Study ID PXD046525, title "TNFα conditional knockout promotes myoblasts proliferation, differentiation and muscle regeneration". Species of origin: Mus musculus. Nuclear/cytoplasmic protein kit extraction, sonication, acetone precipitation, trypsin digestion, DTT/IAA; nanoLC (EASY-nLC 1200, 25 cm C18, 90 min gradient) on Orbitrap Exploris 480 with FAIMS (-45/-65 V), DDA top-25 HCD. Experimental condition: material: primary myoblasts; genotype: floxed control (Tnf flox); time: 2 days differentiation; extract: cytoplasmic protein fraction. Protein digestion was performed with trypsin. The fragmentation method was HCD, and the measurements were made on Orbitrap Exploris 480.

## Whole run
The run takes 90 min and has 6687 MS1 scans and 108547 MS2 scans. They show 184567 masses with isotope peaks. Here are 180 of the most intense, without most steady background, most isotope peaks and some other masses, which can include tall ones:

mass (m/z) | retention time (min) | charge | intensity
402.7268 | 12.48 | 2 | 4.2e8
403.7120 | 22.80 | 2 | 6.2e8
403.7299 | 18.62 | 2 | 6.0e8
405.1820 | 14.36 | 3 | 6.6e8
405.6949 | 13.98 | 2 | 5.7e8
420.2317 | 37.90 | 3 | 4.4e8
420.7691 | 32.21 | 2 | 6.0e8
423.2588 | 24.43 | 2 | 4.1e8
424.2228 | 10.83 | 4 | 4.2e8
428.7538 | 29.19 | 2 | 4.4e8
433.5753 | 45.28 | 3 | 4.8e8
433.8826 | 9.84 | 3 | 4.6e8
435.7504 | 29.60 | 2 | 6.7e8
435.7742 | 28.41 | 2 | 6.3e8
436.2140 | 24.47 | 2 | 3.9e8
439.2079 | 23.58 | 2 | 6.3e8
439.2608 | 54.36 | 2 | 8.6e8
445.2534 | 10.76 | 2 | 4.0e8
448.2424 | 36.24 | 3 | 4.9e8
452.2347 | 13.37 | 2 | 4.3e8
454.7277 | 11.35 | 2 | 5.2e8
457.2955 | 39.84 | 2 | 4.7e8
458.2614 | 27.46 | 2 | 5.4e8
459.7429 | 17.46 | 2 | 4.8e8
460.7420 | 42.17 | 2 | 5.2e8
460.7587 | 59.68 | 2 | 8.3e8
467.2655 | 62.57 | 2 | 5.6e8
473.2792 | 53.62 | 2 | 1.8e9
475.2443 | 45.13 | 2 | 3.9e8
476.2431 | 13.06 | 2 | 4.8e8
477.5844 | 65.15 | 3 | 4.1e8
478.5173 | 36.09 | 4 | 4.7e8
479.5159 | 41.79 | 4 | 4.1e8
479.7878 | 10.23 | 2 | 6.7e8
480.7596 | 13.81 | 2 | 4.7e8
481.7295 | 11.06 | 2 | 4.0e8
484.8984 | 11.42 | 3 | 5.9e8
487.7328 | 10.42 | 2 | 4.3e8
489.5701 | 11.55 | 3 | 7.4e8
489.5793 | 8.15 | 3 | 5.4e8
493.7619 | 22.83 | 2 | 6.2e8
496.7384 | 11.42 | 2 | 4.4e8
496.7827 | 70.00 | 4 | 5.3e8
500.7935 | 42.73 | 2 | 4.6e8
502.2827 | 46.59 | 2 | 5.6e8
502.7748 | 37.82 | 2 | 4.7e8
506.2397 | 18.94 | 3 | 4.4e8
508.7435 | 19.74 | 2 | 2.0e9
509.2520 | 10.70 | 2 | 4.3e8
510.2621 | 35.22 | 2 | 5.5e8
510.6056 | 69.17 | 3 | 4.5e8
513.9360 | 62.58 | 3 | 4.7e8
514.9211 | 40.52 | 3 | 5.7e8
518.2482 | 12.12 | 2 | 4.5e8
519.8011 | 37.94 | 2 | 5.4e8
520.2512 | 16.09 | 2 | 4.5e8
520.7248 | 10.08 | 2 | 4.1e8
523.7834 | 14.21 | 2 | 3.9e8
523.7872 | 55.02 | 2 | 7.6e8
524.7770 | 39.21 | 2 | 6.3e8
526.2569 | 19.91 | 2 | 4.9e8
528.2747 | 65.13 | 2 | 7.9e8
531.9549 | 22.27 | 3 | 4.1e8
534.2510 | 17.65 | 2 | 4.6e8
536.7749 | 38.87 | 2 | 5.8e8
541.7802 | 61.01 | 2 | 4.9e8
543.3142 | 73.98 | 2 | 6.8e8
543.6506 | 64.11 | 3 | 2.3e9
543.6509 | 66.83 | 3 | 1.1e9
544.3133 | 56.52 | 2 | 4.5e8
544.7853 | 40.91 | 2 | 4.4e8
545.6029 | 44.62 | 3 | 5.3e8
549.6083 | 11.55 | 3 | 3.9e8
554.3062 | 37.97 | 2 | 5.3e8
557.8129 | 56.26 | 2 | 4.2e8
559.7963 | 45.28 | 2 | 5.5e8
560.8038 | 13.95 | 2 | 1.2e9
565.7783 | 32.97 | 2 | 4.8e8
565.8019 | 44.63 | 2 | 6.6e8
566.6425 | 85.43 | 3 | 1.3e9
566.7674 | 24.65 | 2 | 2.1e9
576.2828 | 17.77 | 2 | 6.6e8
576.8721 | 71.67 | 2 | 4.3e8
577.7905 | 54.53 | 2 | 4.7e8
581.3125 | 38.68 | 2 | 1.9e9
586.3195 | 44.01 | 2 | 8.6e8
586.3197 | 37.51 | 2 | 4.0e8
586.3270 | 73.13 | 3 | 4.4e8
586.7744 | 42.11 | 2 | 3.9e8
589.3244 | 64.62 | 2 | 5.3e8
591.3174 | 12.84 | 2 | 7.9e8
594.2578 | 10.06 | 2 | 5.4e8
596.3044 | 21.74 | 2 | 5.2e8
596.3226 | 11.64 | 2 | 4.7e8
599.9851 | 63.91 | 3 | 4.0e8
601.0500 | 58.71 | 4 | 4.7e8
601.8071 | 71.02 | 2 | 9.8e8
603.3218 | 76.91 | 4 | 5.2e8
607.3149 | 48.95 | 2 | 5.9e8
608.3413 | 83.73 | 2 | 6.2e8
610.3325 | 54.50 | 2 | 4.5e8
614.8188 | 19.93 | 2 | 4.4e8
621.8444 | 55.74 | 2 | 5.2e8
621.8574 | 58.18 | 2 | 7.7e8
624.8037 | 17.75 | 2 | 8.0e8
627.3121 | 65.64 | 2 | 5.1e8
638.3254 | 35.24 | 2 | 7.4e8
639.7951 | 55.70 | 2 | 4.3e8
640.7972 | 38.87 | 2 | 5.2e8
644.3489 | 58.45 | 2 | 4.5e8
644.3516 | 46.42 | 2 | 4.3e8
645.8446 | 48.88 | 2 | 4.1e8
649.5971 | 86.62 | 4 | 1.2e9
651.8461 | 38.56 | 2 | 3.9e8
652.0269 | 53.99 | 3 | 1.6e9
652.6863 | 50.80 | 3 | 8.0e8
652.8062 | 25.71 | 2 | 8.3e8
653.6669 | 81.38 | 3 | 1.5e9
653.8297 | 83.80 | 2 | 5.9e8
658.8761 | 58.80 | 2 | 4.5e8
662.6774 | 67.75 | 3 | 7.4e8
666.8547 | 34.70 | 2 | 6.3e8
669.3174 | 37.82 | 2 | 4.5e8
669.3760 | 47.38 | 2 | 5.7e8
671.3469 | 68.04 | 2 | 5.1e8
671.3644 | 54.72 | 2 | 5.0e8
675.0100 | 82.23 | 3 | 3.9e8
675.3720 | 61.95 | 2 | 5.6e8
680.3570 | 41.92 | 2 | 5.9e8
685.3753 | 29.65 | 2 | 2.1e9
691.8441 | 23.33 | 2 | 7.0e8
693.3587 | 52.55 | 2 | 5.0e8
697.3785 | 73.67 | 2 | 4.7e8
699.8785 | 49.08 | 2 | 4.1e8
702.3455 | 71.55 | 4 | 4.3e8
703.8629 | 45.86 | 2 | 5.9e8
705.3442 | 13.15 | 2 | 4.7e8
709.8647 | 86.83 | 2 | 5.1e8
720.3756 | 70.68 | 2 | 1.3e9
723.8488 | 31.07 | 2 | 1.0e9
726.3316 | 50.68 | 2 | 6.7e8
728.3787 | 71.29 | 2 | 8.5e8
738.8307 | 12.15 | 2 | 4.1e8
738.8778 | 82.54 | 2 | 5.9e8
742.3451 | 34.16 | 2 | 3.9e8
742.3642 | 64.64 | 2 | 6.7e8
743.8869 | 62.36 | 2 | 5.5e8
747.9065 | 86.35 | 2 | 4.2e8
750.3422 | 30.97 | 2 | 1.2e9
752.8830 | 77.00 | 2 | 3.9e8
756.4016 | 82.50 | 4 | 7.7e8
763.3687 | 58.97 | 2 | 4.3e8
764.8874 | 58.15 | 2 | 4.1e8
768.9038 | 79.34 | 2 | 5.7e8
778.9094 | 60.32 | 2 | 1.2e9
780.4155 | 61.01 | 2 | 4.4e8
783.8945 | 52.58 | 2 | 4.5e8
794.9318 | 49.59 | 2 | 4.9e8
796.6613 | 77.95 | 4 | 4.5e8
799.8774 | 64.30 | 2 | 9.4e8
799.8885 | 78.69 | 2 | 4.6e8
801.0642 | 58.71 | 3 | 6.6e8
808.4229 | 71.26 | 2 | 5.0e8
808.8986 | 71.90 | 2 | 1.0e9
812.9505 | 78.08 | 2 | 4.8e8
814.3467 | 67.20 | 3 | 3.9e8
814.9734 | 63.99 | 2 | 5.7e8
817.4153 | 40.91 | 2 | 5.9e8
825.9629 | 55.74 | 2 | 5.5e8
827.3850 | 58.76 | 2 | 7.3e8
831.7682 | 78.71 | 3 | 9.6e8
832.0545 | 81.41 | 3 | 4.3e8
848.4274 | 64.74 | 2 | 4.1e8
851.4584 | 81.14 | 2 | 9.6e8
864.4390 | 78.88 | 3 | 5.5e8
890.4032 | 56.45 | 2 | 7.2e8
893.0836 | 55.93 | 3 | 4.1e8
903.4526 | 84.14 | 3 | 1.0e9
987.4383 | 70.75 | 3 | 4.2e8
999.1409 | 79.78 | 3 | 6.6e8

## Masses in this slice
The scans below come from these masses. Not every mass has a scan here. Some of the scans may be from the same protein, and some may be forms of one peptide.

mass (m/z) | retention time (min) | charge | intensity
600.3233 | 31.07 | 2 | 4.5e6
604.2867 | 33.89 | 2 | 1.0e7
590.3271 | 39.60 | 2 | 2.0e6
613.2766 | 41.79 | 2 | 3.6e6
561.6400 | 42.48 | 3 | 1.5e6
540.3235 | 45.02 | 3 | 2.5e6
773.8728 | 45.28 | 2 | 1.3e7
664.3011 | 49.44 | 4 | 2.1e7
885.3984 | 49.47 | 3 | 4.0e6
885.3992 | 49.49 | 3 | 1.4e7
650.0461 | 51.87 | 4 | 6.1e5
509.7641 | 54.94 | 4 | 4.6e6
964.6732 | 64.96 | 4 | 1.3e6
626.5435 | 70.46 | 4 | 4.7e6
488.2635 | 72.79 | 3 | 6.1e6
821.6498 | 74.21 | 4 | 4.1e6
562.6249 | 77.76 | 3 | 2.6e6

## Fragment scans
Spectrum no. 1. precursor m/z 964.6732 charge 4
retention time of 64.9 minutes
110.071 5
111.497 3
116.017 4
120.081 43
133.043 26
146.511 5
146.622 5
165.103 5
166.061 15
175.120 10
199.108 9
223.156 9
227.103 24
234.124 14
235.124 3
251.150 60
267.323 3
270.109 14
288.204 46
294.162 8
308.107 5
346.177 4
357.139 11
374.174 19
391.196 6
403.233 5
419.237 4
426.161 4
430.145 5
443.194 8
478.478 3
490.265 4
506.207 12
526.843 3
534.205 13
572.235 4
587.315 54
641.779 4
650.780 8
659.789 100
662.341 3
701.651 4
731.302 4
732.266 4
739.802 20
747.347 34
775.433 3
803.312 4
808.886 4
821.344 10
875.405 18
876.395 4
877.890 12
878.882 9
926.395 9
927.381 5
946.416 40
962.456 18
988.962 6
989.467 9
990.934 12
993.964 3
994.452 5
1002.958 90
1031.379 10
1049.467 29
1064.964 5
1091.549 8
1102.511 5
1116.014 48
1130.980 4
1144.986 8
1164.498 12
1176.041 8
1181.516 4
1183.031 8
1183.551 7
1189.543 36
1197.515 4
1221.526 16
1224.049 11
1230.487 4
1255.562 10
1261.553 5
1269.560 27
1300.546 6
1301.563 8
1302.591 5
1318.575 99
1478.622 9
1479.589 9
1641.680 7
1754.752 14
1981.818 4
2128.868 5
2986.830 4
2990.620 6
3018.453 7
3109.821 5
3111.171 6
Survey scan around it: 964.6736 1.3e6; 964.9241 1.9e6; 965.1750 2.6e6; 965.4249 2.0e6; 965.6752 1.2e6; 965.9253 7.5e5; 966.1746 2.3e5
Possible sequences: {"LHPAGWLC[Carbamidomethyl]RPPTDDC[Carbamidomethyl]DLPEFC[Carbamidomethyl]PGDSSQC[Carbamidomethyl]PSDIR": "99%"}
From: Disintegrin and metalloproteinase domain-containing protein 15 (Adam15, O88839)
Ions assigned:
110.071	H immonium
120.081	F immonium
133.043	C(cam) immonium
175.120	y1
199.108	PT internal
223.156	a2
227.103	PE internal
251.150	b2
270.109	PGD internal
288.204	y2
294.162	y5(2+)
308.107	FC[Carbamidomethyl] internal
357.139	PGDS internal
374.174	y6(2+)
403.233	y3
419.237	b4
490.265	y4
534.205	PEFC[Carbamidomethyl] internal
572.235	PGDSSQ internal
587.315	y5
650.780	y12-H2O(2+)
659.789	y12(2+)
662.341	b6
731.302	y13-NH3(2+)
739.802	y13(2+)
747.347	y6
775.433	b7
808.886	b14(2+)
875.405	y7
926.395	y16(2+)
946.416	b16(2+)
993.964	b17-H2O(2+)
994.452	b17-NH3(2+)
1002.958	b17(2+)
1049.467	y9
1091.549	b9
1116.014	b19(2+)
1164.498	y10
1189.543	b20(2+)
1221.526	y11
1269.560	b21(2+)
1300.546	y12-H2O
1301.563	y12-NH3
1318.575	y12
1478.622	y13
1754.752	y30(2+)

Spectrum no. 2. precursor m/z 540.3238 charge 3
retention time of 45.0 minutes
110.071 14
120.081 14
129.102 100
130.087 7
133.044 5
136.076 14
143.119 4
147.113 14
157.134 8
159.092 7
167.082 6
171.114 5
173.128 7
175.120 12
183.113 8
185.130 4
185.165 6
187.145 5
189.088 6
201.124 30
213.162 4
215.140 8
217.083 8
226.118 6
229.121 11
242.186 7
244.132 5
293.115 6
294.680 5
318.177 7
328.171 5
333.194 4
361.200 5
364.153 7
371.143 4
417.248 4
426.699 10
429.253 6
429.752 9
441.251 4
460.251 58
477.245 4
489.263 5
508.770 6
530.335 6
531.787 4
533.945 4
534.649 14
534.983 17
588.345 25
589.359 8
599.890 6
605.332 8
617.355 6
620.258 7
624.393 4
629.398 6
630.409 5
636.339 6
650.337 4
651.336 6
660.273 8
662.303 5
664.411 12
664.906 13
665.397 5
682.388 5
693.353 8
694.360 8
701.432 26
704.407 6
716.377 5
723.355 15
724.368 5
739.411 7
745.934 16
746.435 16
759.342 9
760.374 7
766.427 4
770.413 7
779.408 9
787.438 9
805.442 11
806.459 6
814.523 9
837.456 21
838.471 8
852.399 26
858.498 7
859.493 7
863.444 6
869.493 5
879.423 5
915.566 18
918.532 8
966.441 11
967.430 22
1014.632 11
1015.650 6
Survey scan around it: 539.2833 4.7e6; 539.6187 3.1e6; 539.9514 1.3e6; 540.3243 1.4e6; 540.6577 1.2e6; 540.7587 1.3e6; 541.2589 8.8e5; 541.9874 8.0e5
Possible sequences: {"KYEAIVTILKPSTR": "99%"}
From: tRNA (adenine(58)-N(1))-methyltransferase non-catalytic subunit TRM6 (Trmt6, Q8CE96)
Ions assigned:
136.076	Y immonium
175.120	y1
294.680	y5(2+)
364.153	YEA internal
460.251	y4
534.649	prec-NH3(3+)
534.983	prec-NH3(3+) iso1
588.345	y5
599.890	y11(2+)
605.332	b5
664.411	y12(2+)
664.906	y12(2+) iso1
701.432	y6
704.407	b6
745.934	y13(2+)
746.435	y13(2+) iso1
787.438	b7-H2O
805.442	b7
814.523	y7
915.566	y8
918.532	b8
1014.632	y9

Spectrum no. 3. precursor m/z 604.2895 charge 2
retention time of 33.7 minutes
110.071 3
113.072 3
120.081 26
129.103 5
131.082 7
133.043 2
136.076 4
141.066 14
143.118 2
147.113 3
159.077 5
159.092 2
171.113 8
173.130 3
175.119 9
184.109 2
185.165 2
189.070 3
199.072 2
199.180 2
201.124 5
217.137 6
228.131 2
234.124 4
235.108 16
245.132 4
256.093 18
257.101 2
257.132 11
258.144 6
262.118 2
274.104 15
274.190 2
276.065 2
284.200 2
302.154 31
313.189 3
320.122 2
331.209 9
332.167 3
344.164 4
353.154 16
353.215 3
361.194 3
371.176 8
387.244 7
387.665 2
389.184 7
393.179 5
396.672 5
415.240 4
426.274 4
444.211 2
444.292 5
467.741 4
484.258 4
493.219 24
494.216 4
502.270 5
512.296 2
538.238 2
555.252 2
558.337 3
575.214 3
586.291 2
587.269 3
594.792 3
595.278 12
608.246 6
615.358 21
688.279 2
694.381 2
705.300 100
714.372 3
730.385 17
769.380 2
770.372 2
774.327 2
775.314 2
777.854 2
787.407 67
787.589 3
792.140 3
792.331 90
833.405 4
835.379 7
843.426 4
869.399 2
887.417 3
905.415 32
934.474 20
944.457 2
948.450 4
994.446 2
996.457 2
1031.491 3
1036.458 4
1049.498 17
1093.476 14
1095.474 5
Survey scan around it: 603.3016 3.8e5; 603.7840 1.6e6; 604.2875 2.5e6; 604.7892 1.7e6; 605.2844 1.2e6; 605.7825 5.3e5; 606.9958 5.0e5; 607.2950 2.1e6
Possible sequences: {"GTDFGDGNLGVR": "99%"}
From: Eukaryotic elongation factor 2 kinase (Eef2k, O08796)
Ions assigned:
120.081	F immonium
131.082	a2
141.066	b2-H2O
159.077	b2
175.119	y1
256.093	b3-H2O
274.104	b3
274.190	y2
320.122	DFG internal
331.209	y3
444.292	y4
467.741	y9(2+)
558.337	y5
575.214	b6-H2O
595.278	prec-H2O(2+)
615.358	y6
730.385	y7
787.407	y8
934.474	y9
1031.491	y10-H2O
1049.498	y10
Likely interfering peptide: LGMLSPDGTC[Carbamidomethyl]R, charge 2, m/z 603.78; its peaks: b2 171.113, b3 302.154, b4 415.240, y4 493.219, b5 502.270, y5 608.246, y6 705.300, y7 792.331, y8 905.415, y9 1036.458, y10 1093.476

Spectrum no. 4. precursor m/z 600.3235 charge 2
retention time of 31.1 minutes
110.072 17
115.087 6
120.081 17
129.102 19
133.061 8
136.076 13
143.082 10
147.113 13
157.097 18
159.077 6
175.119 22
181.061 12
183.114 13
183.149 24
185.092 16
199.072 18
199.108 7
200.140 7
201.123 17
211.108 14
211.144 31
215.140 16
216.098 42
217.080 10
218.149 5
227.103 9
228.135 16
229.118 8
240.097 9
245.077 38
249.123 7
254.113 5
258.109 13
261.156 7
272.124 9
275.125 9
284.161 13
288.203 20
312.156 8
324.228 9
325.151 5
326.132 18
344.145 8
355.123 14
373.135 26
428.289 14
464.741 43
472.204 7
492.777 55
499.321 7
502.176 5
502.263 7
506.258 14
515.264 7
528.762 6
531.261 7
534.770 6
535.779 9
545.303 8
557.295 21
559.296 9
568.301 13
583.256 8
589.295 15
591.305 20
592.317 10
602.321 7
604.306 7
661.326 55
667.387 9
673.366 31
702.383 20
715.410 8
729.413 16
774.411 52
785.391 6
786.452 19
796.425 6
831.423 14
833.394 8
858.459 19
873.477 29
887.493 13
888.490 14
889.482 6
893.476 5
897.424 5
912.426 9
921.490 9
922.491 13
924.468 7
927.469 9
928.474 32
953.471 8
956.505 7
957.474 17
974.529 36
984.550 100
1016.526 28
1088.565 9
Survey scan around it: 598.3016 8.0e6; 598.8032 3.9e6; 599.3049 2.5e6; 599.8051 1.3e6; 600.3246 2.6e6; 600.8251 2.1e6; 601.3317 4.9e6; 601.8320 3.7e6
Possible sequences: {"SQPLLGSVQDR": "99%"}
From: Disintegrin and metalloproteinase domain-containing protein 15 (Adam15, O88839)
Ions assigned:
175.119	y1
199.072	b2-NH3
216.098	b2
324.228	PLL internal
492.777	y9(2+)
604.306	y5
661.326	y6
774.411	y7
887.493	y8
888.490	y8 iso1
893.476	b9-NH3
984.550	y9

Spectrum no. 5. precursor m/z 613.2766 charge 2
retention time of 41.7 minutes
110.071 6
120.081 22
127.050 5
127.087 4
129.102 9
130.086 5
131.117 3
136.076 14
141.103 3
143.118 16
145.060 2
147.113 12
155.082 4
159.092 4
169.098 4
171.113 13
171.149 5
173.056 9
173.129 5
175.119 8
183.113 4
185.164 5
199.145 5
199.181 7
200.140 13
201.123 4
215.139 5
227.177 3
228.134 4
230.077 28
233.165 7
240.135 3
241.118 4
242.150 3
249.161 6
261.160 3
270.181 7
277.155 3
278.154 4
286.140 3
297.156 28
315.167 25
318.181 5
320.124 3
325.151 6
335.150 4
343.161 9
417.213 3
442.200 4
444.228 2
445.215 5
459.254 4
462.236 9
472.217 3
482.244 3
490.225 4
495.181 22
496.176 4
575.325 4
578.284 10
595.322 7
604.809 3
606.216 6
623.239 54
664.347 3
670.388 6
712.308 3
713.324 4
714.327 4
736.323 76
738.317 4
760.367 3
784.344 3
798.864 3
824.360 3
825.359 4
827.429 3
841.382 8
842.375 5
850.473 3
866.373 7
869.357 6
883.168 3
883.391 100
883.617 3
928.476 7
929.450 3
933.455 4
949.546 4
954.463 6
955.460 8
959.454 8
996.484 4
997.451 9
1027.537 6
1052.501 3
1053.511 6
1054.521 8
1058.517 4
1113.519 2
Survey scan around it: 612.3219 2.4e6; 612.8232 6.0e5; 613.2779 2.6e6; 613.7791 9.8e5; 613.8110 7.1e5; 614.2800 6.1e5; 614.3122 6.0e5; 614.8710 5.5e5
Possible sequences: {"GDGLFLQC[Carbamidomethyl]C[Carbamidomethyl]R": "99%"}
From: Isocitrate dehydrogenase [NAD] subunit gamma 1, mitochondrial (Idh3g, P70404)
Ions assigned:
120.081	F immonium
143.118	GL-CO internal
145.060	a2
171.113	GL internal
173.056	b2
175.119	y1
230.077	b3
233.165	LF-CO internal
242.150	LQ internal
261.160	LF internal
286.140	DGL internal
315.167	a4
318.181	GLF internal
325.151	b4-H2O
335.150	y2
343.161	b4
442.200	y6(2+)
462.236	a5
472.217	b5-H2O
490.225	b5
495.181	y3
606.216	y4-NH3
623.239	y4
736.323	y5
883.391	y6
996.484	y7

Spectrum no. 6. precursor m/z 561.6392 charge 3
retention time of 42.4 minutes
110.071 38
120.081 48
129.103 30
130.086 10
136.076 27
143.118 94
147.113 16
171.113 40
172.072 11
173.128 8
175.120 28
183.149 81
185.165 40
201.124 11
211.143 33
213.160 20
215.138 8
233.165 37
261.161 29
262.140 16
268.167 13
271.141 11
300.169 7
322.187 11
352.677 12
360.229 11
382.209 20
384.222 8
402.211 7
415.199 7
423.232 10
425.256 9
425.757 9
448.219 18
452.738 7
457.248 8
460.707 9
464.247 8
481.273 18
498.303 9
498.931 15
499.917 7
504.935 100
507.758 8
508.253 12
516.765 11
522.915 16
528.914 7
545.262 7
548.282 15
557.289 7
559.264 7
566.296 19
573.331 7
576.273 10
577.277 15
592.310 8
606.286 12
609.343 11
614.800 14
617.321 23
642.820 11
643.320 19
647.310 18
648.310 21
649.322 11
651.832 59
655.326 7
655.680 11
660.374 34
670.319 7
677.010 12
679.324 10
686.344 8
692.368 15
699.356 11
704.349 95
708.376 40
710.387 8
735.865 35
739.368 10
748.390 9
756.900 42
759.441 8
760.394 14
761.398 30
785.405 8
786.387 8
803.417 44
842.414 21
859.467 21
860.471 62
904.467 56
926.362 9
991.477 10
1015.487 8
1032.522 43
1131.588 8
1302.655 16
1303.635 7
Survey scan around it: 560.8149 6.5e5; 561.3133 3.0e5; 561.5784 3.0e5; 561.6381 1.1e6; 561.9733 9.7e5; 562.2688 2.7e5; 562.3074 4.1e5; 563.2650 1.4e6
Possible sequences: {"AVPLGNVQTVSGHTFR": "99%"}
From: O-phosphoseryl-tRNA(Sec) selenium transferase (Sepsecs, Q6P6M7)
Ions assigned:
110.071	H immonium
120.081	F immonium
143.118	a2
171.113	b2
172.072	GN internal
173.128	TV-CO internal
175.120	y1
183.149	PL-CO internal
201.124	TV internal
211.143	PL internal
268.167	b3
271.141	GNV internal
322.187	y2
352.677	y6(2+)
382.209	PLGN internal
384.222	LGNV internal
402.211	y7(2+)
423.232	y3
452.738	y8(2+)
504.935	y14(3+)
507.758	y9-H2O(2+)
508.253	y9-NH3(2+)
516.765	y9(2+)
557.289	y10-H2O(2+)
566.296	y10(2+)
614.800	y11-NH3(2+)
617.321	y5
642.820	y12-H2O(2+)
643.320	y12-NH3(2+)
651.832	y12(2+)
686.344	y6-H2O
704.349	y6
708.376	y13(2+)
748.390	y14-NH3(2+)
756.900	y14(2+)
785.405	y7-H2O
786.387	y7-NH3
803.417	y7
904.467	y8
1015.487	y9-NH3
1032.522	y9
1131.588	y10
1302.655	y12
Likely interfering peptide: FIVLAQEGSR, charge 2, m/z 560.31; its peaks: b2 261.161, b3 360.229, y4 448.219, y5 576.273, y6 647.310, y7 760.394, y8 859.467

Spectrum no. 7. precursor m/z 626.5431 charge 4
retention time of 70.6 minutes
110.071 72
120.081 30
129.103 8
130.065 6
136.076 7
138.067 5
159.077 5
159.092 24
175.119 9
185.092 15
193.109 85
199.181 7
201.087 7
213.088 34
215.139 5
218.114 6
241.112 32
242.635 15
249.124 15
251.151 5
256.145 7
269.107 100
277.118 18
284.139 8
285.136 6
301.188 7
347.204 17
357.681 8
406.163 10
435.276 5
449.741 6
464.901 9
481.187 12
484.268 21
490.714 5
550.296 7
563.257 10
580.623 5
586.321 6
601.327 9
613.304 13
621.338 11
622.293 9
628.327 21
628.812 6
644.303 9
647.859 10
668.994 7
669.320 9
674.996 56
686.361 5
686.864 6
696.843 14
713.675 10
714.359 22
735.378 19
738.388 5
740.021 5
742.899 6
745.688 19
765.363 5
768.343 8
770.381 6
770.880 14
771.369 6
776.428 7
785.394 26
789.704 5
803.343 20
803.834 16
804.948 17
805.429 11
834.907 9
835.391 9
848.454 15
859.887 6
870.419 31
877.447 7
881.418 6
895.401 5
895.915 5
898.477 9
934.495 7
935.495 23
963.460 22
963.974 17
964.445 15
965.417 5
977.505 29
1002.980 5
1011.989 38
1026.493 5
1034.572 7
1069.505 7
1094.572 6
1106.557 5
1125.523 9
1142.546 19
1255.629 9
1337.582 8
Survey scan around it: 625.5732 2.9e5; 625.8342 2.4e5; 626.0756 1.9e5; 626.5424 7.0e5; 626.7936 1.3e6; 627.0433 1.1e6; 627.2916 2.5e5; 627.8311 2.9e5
Possible sequences: {"HMPDPWAEFHLEDIATEHATR": "99%"}
From: Eukaryotic elongation factor 2 kinase (Eef2k, O08796)
Ions assigned:
110.071	H immonium
120.081	F immonium
159.092	W immonium
175.119	y1
185.092	PD-CO internal
201.087	AE internal
213.088	PD internal
241.112	a2
242.635	y4(2+)
249.124	EF-CO internal
251.151	HL internal
256.145	PW-CO internal
269.107	b2
277.118	EF internal
284.139	PW internal
285.136	FH internal
347.204	y3
357.681	y6(2+)
449.741	y8(2+)
464.901	y12(3+)
481.187	b4
484.268	y4
563.257	y10-NH3(2+)
580.623	y15(3+)
613.304	y5
622.293	prec-NH3(4+)
628.327	y11(2+)
674.996	y17(3+)
696.843	y12(2+)
714.359	y6
745.688	y19(3+)
768.343	PWAEFH internal
770.381	y13(2+)
785.394	y7
803.343	b13(2+)
834.907	y14(2+)
859.887	b14(2+)
870.419	y15(2+)
895.401	b15(2+)
898.477	y8
963.460	y16(2+)
1002.980	y17-H2O(2+)
1011.989	y17(2+)
1069.505	y18(2+)
1125.523	y10-NH3
1142.546	y10
1255.629	y11

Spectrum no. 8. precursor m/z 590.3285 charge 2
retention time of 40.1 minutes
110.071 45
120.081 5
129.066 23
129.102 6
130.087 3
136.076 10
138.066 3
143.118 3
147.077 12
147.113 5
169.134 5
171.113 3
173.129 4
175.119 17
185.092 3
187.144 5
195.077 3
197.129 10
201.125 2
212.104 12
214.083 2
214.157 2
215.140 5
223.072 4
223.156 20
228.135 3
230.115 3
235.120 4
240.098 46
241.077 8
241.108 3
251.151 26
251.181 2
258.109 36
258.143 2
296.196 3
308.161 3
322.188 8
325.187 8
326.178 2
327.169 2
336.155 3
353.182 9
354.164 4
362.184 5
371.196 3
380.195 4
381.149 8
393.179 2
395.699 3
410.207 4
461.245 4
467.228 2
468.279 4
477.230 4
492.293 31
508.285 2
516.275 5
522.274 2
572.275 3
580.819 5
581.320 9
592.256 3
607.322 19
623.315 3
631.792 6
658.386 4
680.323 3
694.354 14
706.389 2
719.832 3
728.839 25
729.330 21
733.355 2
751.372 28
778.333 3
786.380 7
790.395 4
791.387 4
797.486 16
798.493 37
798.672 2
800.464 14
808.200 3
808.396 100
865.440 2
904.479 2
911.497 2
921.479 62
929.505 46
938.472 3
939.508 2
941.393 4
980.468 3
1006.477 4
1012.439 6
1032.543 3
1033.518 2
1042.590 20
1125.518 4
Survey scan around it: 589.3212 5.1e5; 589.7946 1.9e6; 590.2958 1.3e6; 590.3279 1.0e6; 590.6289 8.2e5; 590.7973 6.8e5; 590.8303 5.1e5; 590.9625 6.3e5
Possible sequences: {"HLEAAALLGER": "99%"}
From: tRNA (adenine(58)-N(1))-methyltransferase non-catalytic subunit TRM6 (Trmt6, Q8CE96)
Ions assigned:
110.071	H immonium
175.119	y1
223.156	a2
251.151	b2
362.184	b3-H2O
380.195	b3
581.320	prec-H2O(2+)
658.386	y6
706.389	b7
800.464	y8
911.497	y9-H2O
929.505	y9
1042.590	y10

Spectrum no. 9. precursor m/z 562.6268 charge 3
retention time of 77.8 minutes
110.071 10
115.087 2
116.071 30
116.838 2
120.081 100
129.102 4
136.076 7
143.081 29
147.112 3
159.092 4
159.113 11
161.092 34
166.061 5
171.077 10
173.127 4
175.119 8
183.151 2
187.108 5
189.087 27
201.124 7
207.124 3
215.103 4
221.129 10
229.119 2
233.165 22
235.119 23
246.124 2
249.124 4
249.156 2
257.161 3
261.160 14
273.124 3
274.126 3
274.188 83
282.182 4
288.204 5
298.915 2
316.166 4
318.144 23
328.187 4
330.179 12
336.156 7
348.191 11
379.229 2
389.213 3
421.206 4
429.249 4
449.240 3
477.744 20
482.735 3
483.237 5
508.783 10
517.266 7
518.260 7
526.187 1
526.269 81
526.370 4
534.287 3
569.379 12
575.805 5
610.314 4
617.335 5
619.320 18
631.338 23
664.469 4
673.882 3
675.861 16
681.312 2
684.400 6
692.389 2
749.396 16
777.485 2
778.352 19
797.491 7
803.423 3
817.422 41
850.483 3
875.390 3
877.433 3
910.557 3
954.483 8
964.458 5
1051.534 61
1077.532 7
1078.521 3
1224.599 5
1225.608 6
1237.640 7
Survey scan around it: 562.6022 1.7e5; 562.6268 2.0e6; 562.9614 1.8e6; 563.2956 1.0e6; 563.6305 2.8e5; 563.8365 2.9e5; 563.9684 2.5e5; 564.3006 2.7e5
Possible sequences: {"STFLSVPHWIEDVR": "99%"}
From: Ras-related protein Rab-43 (Rab43, Q8CG50)
Ions assigned:
110.071	H immonium
120.081	F immonium
159.092	W immonium
159.113	SV-CO internal
161.092	a2
171.077	b2-H2O
173.127	LS-CO internal
175.119	y1
187.108	SV internal
189.087	b2
201.124	LS internal
207.124	PH-CO internal
221.129	TF-CO internal
233.165	FL-CO internal
235.119	PH internal
249.124	TF internal
257.161	y2-NH3
261.160	FL internal
274.188	y2
318.144	b3-H2O
330.179	FLS-H2O internal
336.156	b3
348.191	FLS internal
389.213	y3
449.240	b4
477.744	y7(2+)
517.266	y8-H2O(2+)
518.260	y4
526.269	y8(2+)
534.287	PHWI internal
575.805	y9(2+)
610.314	y10-H2O(2+)
617.335	b6-H2O
619.320	y10(2+)
631.338	y5
675.861	y11(2+)
749.396	y12(2+)
778.352	PHWIED internal
817.422	y6
954.483	y7
1051.534	y8
1237.640	y10
Likely interfering peptide: VDILDPALLR, charge 2, m/z 562.84; its peaks: b2 215.103, y2 288.204, b3 328.187, y5 569.379, y6 684.400, y7 797.491

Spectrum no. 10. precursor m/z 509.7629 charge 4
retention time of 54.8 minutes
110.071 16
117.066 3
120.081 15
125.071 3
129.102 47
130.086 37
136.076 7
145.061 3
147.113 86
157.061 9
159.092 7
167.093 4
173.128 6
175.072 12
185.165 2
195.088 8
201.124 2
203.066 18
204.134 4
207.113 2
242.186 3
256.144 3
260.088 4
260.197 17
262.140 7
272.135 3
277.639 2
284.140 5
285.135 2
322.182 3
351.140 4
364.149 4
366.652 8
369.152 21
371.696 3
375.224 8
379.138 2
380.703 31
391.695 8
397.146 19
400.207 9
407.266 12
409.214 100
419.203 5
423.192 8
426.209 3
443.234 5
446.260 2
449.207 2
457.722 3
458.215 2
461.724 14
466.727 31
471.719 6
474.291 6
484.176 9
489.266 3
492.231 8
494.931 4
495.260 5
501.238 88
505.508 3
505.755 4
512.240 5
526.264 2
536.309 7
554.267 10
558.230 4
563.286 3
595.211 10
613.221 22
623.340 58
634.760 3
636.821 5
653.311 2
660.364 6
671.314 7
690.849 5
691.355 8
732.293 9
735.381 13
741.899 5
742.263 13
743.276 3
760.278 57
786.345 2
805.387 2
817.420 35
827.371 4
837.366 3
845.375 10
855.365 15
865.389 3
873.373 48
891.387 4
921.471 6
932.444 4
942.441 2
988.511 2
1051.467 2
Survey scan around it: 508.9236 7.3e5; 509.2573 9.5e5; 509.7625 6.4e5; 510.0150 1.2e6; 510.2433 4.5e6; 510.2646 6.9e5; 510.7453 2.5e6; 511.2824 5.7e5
Possible sequences: {"DRPGQPLFHLEHYIEGK": "99%"}
From: Eukaryotic elongation factor 2 kinase (Eef2k, O08796)
Ions assigned:
110.071	H immonium
120.081	F immonium
129.102	y1-H2O
130.086	y1-NH3
136.076	Y immonium
147.113	y1
167.093	y3(2+)
204.134	y2
272.135	b2
277.639	b5(2+)
426.209	b4
446.260	y4
494.931	y12(3+)
505.508	prec-NH3(4+)
505.755	prec-NH3(4+) iso1
554.267	b5
563.286	y9(2+)
636.821	y10(2+)
988.511	y8

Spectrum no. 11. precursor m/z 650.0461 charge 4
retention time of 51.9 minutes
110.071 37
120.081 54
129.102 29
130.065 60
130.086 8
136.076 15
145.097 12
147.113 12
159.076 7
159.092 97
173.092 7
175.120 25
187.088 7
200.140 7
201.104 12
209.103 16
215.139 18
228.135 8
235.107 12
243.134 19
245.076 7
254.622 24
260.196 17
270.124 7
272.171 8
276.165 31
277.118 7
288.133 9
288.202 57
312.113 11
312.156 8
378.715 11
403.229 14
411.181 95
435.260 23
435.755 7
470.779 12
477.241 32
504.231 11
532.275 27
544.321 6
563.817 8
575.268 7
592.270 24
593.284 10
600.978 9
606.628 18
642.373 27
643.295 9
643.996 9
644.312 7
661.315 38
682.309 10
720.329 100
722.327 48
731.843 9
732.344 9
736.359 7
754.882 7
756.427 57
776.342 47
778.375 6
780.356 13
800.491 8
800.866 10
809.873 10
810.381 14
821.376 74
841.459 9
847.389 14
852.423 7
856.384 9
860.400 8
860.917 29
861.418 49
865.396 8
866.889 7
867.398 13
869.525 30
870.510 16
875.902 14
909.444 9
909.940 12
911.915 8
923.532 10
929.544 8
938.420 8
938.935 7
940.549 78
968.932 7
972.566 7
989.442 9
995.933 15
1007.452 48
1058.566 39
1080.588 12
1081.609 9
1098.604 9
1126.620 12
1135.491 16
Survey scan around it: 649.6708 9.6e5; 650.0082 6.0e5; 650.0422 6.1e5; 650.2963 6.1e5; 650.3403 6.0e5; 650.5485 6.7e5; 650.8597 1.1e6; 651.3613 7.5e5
Possible sequences: {"HACVPVDFEEVHVSSNADEEDIR": "99%"}
From: Isocitrate dehydrogenase [NAD] subunit gamma 1, mitochondrial (Idh3g, P70404)
Ions assigned:
110.071	H immonium
120.081	F immonium
175.120	y1
209.103	b2
254.622	b5(2+)
288.202	y2
312.113	b3
312.156	PVD internal
403.229	y3
411.181	b4
532.275	y4
643.295	y5-H2O
661.315	y5
682.309	b12(2+)
722.327	b7
731.843	b13(2+)
732.344	b13(2+) iso1
776.342	y6
809.873	b15-H2O(2+)
810.381	b15-H2O(2+) iso1
847.389	y7
856.384	y15-NH3(2+)
866.889	b16-H2O(2+)
867.398	b16-NH3(2+)
875.902	b16(2+)
938.420	y16(2+)
968.932	b18(2+)
995.933	y17(2+)
1135.491	y10

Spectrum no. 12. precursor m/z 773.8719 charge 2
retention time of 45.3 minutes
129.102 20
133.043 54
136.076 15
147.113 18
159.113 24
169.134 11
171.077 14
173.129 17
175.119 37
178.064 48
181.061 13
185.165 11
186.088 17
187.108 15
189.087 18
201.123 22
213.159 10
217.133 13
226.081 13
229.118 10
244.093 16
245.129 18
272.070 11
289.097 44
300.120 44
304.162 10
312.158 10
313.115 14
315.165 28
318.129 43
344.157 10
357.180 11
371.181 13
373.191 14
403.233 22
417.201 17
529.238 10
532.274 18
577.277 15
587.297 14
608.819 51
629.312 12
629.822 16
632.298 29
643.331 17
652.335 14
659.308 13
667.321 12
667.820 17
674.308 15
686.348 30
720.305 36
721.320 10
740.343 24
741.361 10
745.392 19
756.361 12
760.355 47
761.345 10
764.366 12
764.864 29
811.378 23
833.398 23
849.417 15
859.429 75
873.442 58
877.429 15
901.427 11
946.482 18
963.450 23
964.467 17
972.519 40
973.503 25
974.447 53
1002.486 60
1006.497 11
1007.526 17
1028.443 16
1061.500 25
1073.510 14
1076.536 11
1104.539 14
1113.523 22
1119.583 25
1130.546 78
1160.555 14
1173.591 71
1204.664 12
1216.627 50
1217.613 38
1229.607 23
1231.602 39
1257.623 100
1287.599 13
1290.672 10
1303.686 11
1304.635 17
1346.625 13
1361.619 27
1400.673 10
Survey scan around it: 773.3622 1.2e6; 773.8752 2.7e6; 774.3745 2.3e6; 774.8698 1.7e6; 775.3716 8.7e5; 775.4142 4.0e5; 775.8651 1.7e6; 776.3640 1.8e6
Possible sequences: {"C[Carbamidomethyl]QPVDLLGAQEC[Carbamidomethyl]R selected as M+1": "90%"}
From: Disintegrin and metalloproteinase domain-containing protein 15 (Adam15, O88839)
Ions assigned:
133.043	a1
175.119	y1
272.070	b2-NH3
289.097	b2
318.129	y2-NH3
417.201	y7(2+)
629.312	y11(2+)
720.305	y6
764.366	prec-H2O(2+)
764.864	prec-H2O(2+) iso1
833.398	y7
946.482	y8
1061.500	y9
1160.555	y10
1257.623	y11

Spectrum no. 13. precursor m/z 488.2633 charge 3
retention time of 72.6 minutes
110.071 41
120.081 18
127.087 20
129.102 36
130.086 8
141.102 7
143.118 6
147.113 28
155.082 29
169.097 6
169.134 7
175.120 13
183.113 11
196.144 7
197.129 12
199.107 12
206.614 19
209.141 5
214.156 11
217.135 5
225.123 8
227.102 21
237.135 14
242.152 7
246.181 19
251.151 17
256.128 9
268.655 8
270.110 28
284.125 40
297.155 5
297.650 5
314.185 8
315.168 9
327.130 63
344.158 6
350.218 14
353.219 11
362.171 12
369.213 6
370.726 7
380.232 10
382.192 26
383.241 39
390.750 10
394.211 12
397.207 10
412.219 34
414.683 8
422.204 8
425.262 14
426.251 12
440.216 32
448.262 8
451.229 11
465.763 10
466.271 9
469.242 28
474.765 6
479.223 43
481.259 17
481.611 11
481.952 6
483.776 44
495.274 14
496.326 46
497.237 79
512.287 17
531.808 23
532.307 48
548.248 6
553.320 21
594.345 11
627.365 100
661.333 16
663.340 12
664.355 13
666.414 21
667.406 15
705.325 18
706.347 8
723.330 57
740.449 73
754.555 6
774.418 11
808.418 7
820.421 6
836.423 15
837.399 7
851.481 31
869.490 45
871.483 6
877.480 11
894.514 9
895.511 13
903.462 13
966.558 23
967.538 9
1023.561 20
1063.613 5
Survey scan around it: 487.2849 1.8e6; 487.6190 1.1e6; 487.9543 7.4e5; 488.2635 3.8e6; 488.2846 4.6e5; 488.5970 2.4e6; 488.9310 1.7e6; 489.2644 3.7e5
Possible sequences: {"PGDGIGPELMLHVK": "99%"}
From: Isocitrate dehydrogenase [NAD] subunit gamma 1, mitochondrial (Idh3g, P70404)
Ions assigned:
110.071	H immonium
127.087	a2
129.102	y1-H2O
130.086	y1-NH3
147.113	y1
155.082	b2
199.107	PE-CO internal
209.141	HV-CO internal
227.102	PE internal
237.135	HV internal
246.181	y2
251.151	LH internal
270.110	b3
284.125	GPE internal
314.185	y5(2+)
327.130	b4
350.218	LHV internal
370.726	y6(2+)
382.192	MLH internal
383.241	y3
397.207	IGPE internal
412.219	a5
422.204	b5-H2O
440.216	b5
469.242	a6
479.223	b6-H2O
481.259	MLHV internal
483.776	y8(2+)
495.274	LMLH internal
496.326	y4
497.237	b6
512.287	y9(2+)
627.365	y5
705.325	b8-H2O
723.330	b8
740.449	y6
808.418	a9
836.423	b9
851.481	y7-H2O
869.490	y7
1023.561	y9

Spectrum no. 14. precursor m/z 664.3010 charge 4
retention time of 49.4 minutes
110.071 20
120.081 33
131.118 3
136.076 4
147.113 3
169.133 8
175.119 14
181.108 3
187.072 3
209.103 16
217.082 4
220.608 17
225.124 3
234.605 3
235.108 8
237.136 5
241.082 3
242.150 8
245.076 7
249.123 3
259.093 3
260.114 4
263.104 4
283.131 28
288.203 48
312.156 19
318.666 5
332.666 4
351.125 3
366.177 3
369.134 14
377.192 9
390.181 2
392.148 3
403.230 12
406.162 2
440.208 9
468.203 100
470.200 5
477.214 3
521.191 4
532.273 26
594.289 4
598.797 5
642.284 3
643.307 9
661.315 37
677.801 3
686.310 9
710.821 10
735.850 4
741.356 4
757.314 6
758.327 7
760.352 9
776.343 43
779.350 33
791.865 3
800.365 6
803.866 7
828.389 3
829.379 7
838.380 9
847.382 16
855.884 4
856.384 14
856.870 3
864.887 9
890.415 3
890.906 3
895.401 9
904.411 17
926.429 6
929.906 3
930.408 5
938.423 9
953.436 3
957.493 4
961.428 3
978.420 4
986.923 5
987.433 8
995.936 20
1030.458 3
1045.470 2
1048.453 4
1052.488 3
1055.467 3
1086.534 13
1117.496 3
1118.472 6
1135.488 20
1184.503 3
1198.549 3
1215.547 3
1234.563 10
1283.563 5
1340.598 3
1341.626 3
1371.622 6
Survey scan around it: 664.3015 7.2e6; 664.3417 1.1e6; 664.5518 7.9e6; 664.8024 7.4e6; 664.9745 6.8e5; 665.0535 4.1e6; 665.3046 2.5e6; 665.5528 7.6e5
Compared with scan 11, the neutral mass is about 57.02 Da heavier. The peaks in common include scan 11's y3, y4, y5, y6, y7, y10, y16(2+) and y17(2+). Shifted by that mass, divided by the ion's charge: that scan's b3 to 369.134, b4 to 468.203, b5(2+) to 283.131, b7 to 779.350, b12(2+) to 710.821.
Possible sequences: {"HAC[Carbamidomethyl]VPVDFEEVHVSSNADEEDIR": "99%"}
From: Isocitrate dehydrogenase [NAD] subunit gamma 1, mitochondrial (Idh3g, P70404)
Ions assigned:
110.071	H immonium
120.081	F immonium
175.119	y1
181.108	a2
187.072	AD internal
209.103	b2
217.082	DE-CO internal
234.605	b4(2+)
235.108	DF-CO internal
237.136	VH internal
241.082	EE-H2O internal
245.076	DE internal
259.093	EE internal
263.104	DF internal
283.131	b5(2+)
288.203	y2
312.156	PVD internal
332.666	b6(2+)
351.125	b3-H2O
366.177	EVH internal
369.134	b3
390.181	b7(2+)
392.148	DFE internal
403.230	y3
406.162	FEE internal
440.208	a4
468.203	b4
521.191	DFEE internal
532.273	y4
642.284	b11(2+)
643.307	y5-H2O
661.315	y5
677.801	y12-NH3(2+)
686.310	y12(2+)
710.821	b12(2+)
735.850	y13(2+)
758.327	y6-H2O
760.352	b13(2+)
776.343	y6
779.350	b7
800.365	y14(2+)
803.866	b14(2+)
838.380	b15-H2O(2+)
847.382	y7
855.884	y15-H2O(2+)
864.887	y15(2+)
895.401	b16-H2O(2+)
904.411	b16(2+)
929.906	y16-NH3(2+)
930.408	y16-NH3(2+) iso1
938.423	y16(2+)
961.428	y8
986.923	y17-H2O(2+)
987.433	y17-H2O(2+) iso1
995.936	y17(2+)
1045.470	y18(2+)
1048.453	y9
1055.467	b9
1135.488	y10
1184.503	b10
1234.563	y11
1283.563	b11
1371.622	y12

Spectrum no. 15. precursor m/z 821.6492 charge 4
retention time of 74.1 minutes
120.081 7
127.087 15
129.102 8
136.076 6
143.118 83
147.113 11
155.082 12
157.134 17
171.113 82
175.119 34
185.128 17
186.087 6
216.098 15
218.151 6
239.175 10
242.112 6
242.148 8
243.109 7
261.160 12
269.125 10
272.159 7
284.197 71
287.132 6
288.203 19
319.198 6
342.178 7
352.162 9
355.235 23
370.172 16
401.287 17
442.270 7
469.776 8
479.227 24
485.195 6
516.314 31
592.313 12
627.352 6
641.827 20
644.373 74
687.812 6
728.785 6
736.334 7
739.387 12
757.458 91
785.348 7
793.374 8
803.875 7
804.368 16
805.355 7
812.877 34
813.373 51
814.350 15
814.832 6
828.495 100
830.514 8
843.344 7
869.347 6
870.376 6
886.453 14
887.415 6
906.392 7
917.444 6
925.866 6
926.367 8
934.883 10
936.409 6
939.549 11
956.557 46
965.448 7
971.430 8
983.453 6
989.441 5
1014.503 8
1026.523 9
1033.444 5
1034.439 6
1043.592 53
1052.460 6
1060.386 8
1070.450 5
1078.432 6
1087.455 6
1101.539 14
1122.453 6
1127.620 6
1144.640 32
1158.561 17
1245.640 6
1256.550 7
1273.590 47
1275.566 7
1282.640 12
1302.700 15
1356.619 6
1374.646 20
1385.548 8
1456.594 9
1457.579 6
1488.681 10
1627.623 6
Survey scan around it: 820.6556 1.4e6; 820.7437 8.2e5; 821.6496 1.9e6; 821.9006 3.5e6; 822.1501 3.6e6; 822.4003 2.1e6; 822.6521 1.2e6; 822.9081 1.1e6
Possible sequences: {"AVLASMDNENMHTPDIGGQGTTSQAIQDIIR": "99%"}
From: Isocitrate dehydrogenase [NAD] subunit gamma 1, mitochondrial (Idh3g, P70404)
Ions assigned:
143.118	a2
157.134	LA-CO internal
171.113	b2
175.119	y1
185.128	LA internal
186.087	GQ internal
216.098	SQ internal
242.148	IQ internal
243.109	GGQ internal
272.159	LAS internal
284.197	b3
288.203	y2
355.235	b4
401.287	y3
442.270	b5
469.776	y8-H2O(2+)
516.314	y4
627.352	y5-NH3
644.373	y5
757.458	y6
785.348	b8-NH3
828.495	y7
956.557	y8
1043.592	y9
1144.640	y10
1302.700	y12

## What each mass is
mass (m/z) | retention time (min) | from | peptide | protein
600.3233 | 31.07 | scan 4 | SQPLLGSVQDR | Adam15
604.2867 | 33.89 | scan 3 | GTDFGDGNLGVR | Eef2k
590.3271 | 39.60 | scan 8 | HLEAAALLGER | Trmt6
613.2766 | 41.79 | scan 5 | GDGLFLQC[Carbamidomethyl]C[Carbamidomethyl]R | Idh3g
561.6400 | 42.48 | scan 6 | AVPLGNVQTVSGHTFR | Sepsecs
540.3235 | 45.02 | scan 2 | KYEAIVTILKPSTR | Trmt6
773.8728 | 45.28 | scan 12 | C[Carbamidomethyl]QPVDLLGAQEC[Carbamidomethyl]R selected as M+1 | Adam15
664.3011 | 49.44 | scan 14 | HAC[Carbamidomethyl]VPVDFEEVHVSSNADEEDIR | Idh3g
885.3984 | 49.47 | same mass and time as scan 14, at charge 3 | HAC[Carbamidomethyl]VPVDFEEVHVSSNADEEDIR | Idh3g
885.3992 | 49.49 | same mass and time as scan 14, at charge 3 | HAC[Carbamidomethyl]VPVDFEEVHVSSNADEEDIR | Idh3g
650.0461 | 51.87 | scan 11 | HACVPVDFEEVHVSSNADEEDIR | Idh3g
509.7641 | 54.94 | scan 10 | DRPGQPLFHLEHYIEGK | Eef2k
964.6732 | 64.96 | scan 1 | LHPAGWLC[Carbamidomethyl]RPPTDDC[Carbamidomethyl]DLPEFC[Carbamidomethyl]PGDSSQC[Carbamidomethyl]PSDIR | Adam15
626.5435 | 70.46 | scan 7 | HMPDPWAEFHLEDIATEHATR | Eef2k
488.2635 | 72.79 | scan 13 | PGDGIGPELMLHVK | Idh3g
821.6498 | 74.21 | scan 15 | AVLASMDNENMHTPDIGGQGTTSQAIQDIIR | Idh3g
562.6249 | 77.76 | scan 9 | STFLSVPHWIEDVR | Rab43

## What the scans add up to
- Scans 1, 4 and 12: 3 peptides of Disintegrin and metalloproteinase domain-containing protein 15 (Adam15, O88839). These scans cover residues 474-506, 589-599 and 647-659 of its 864 residues.
- Scans 2 and 8: 2 peptides of tRNA (adenine(58)-N(1))-methyltransferase non-catalytic subunit TRM6 (Trmt6, Q8CE96). These scans cover residues 154-167 and 357-367 of its 497 residues.
- Scans 3, 7 and 10: 3 peptides of Eukaryotic elongation factor 2 kinase (Eef2k, O08796). These scans cover residues 93-113, 218-234 and 291-302 of its 724 residues.
- Scans 5, 11, 13, 14 and 15: 4 peptides of Isocitrate dehydrogenase [NAD] subunit gamma 1, mitochondrial (Idh3g, P70404). These scans cover residues 61-74, 79-101, 228-237 and 351-381 of its 393 residues.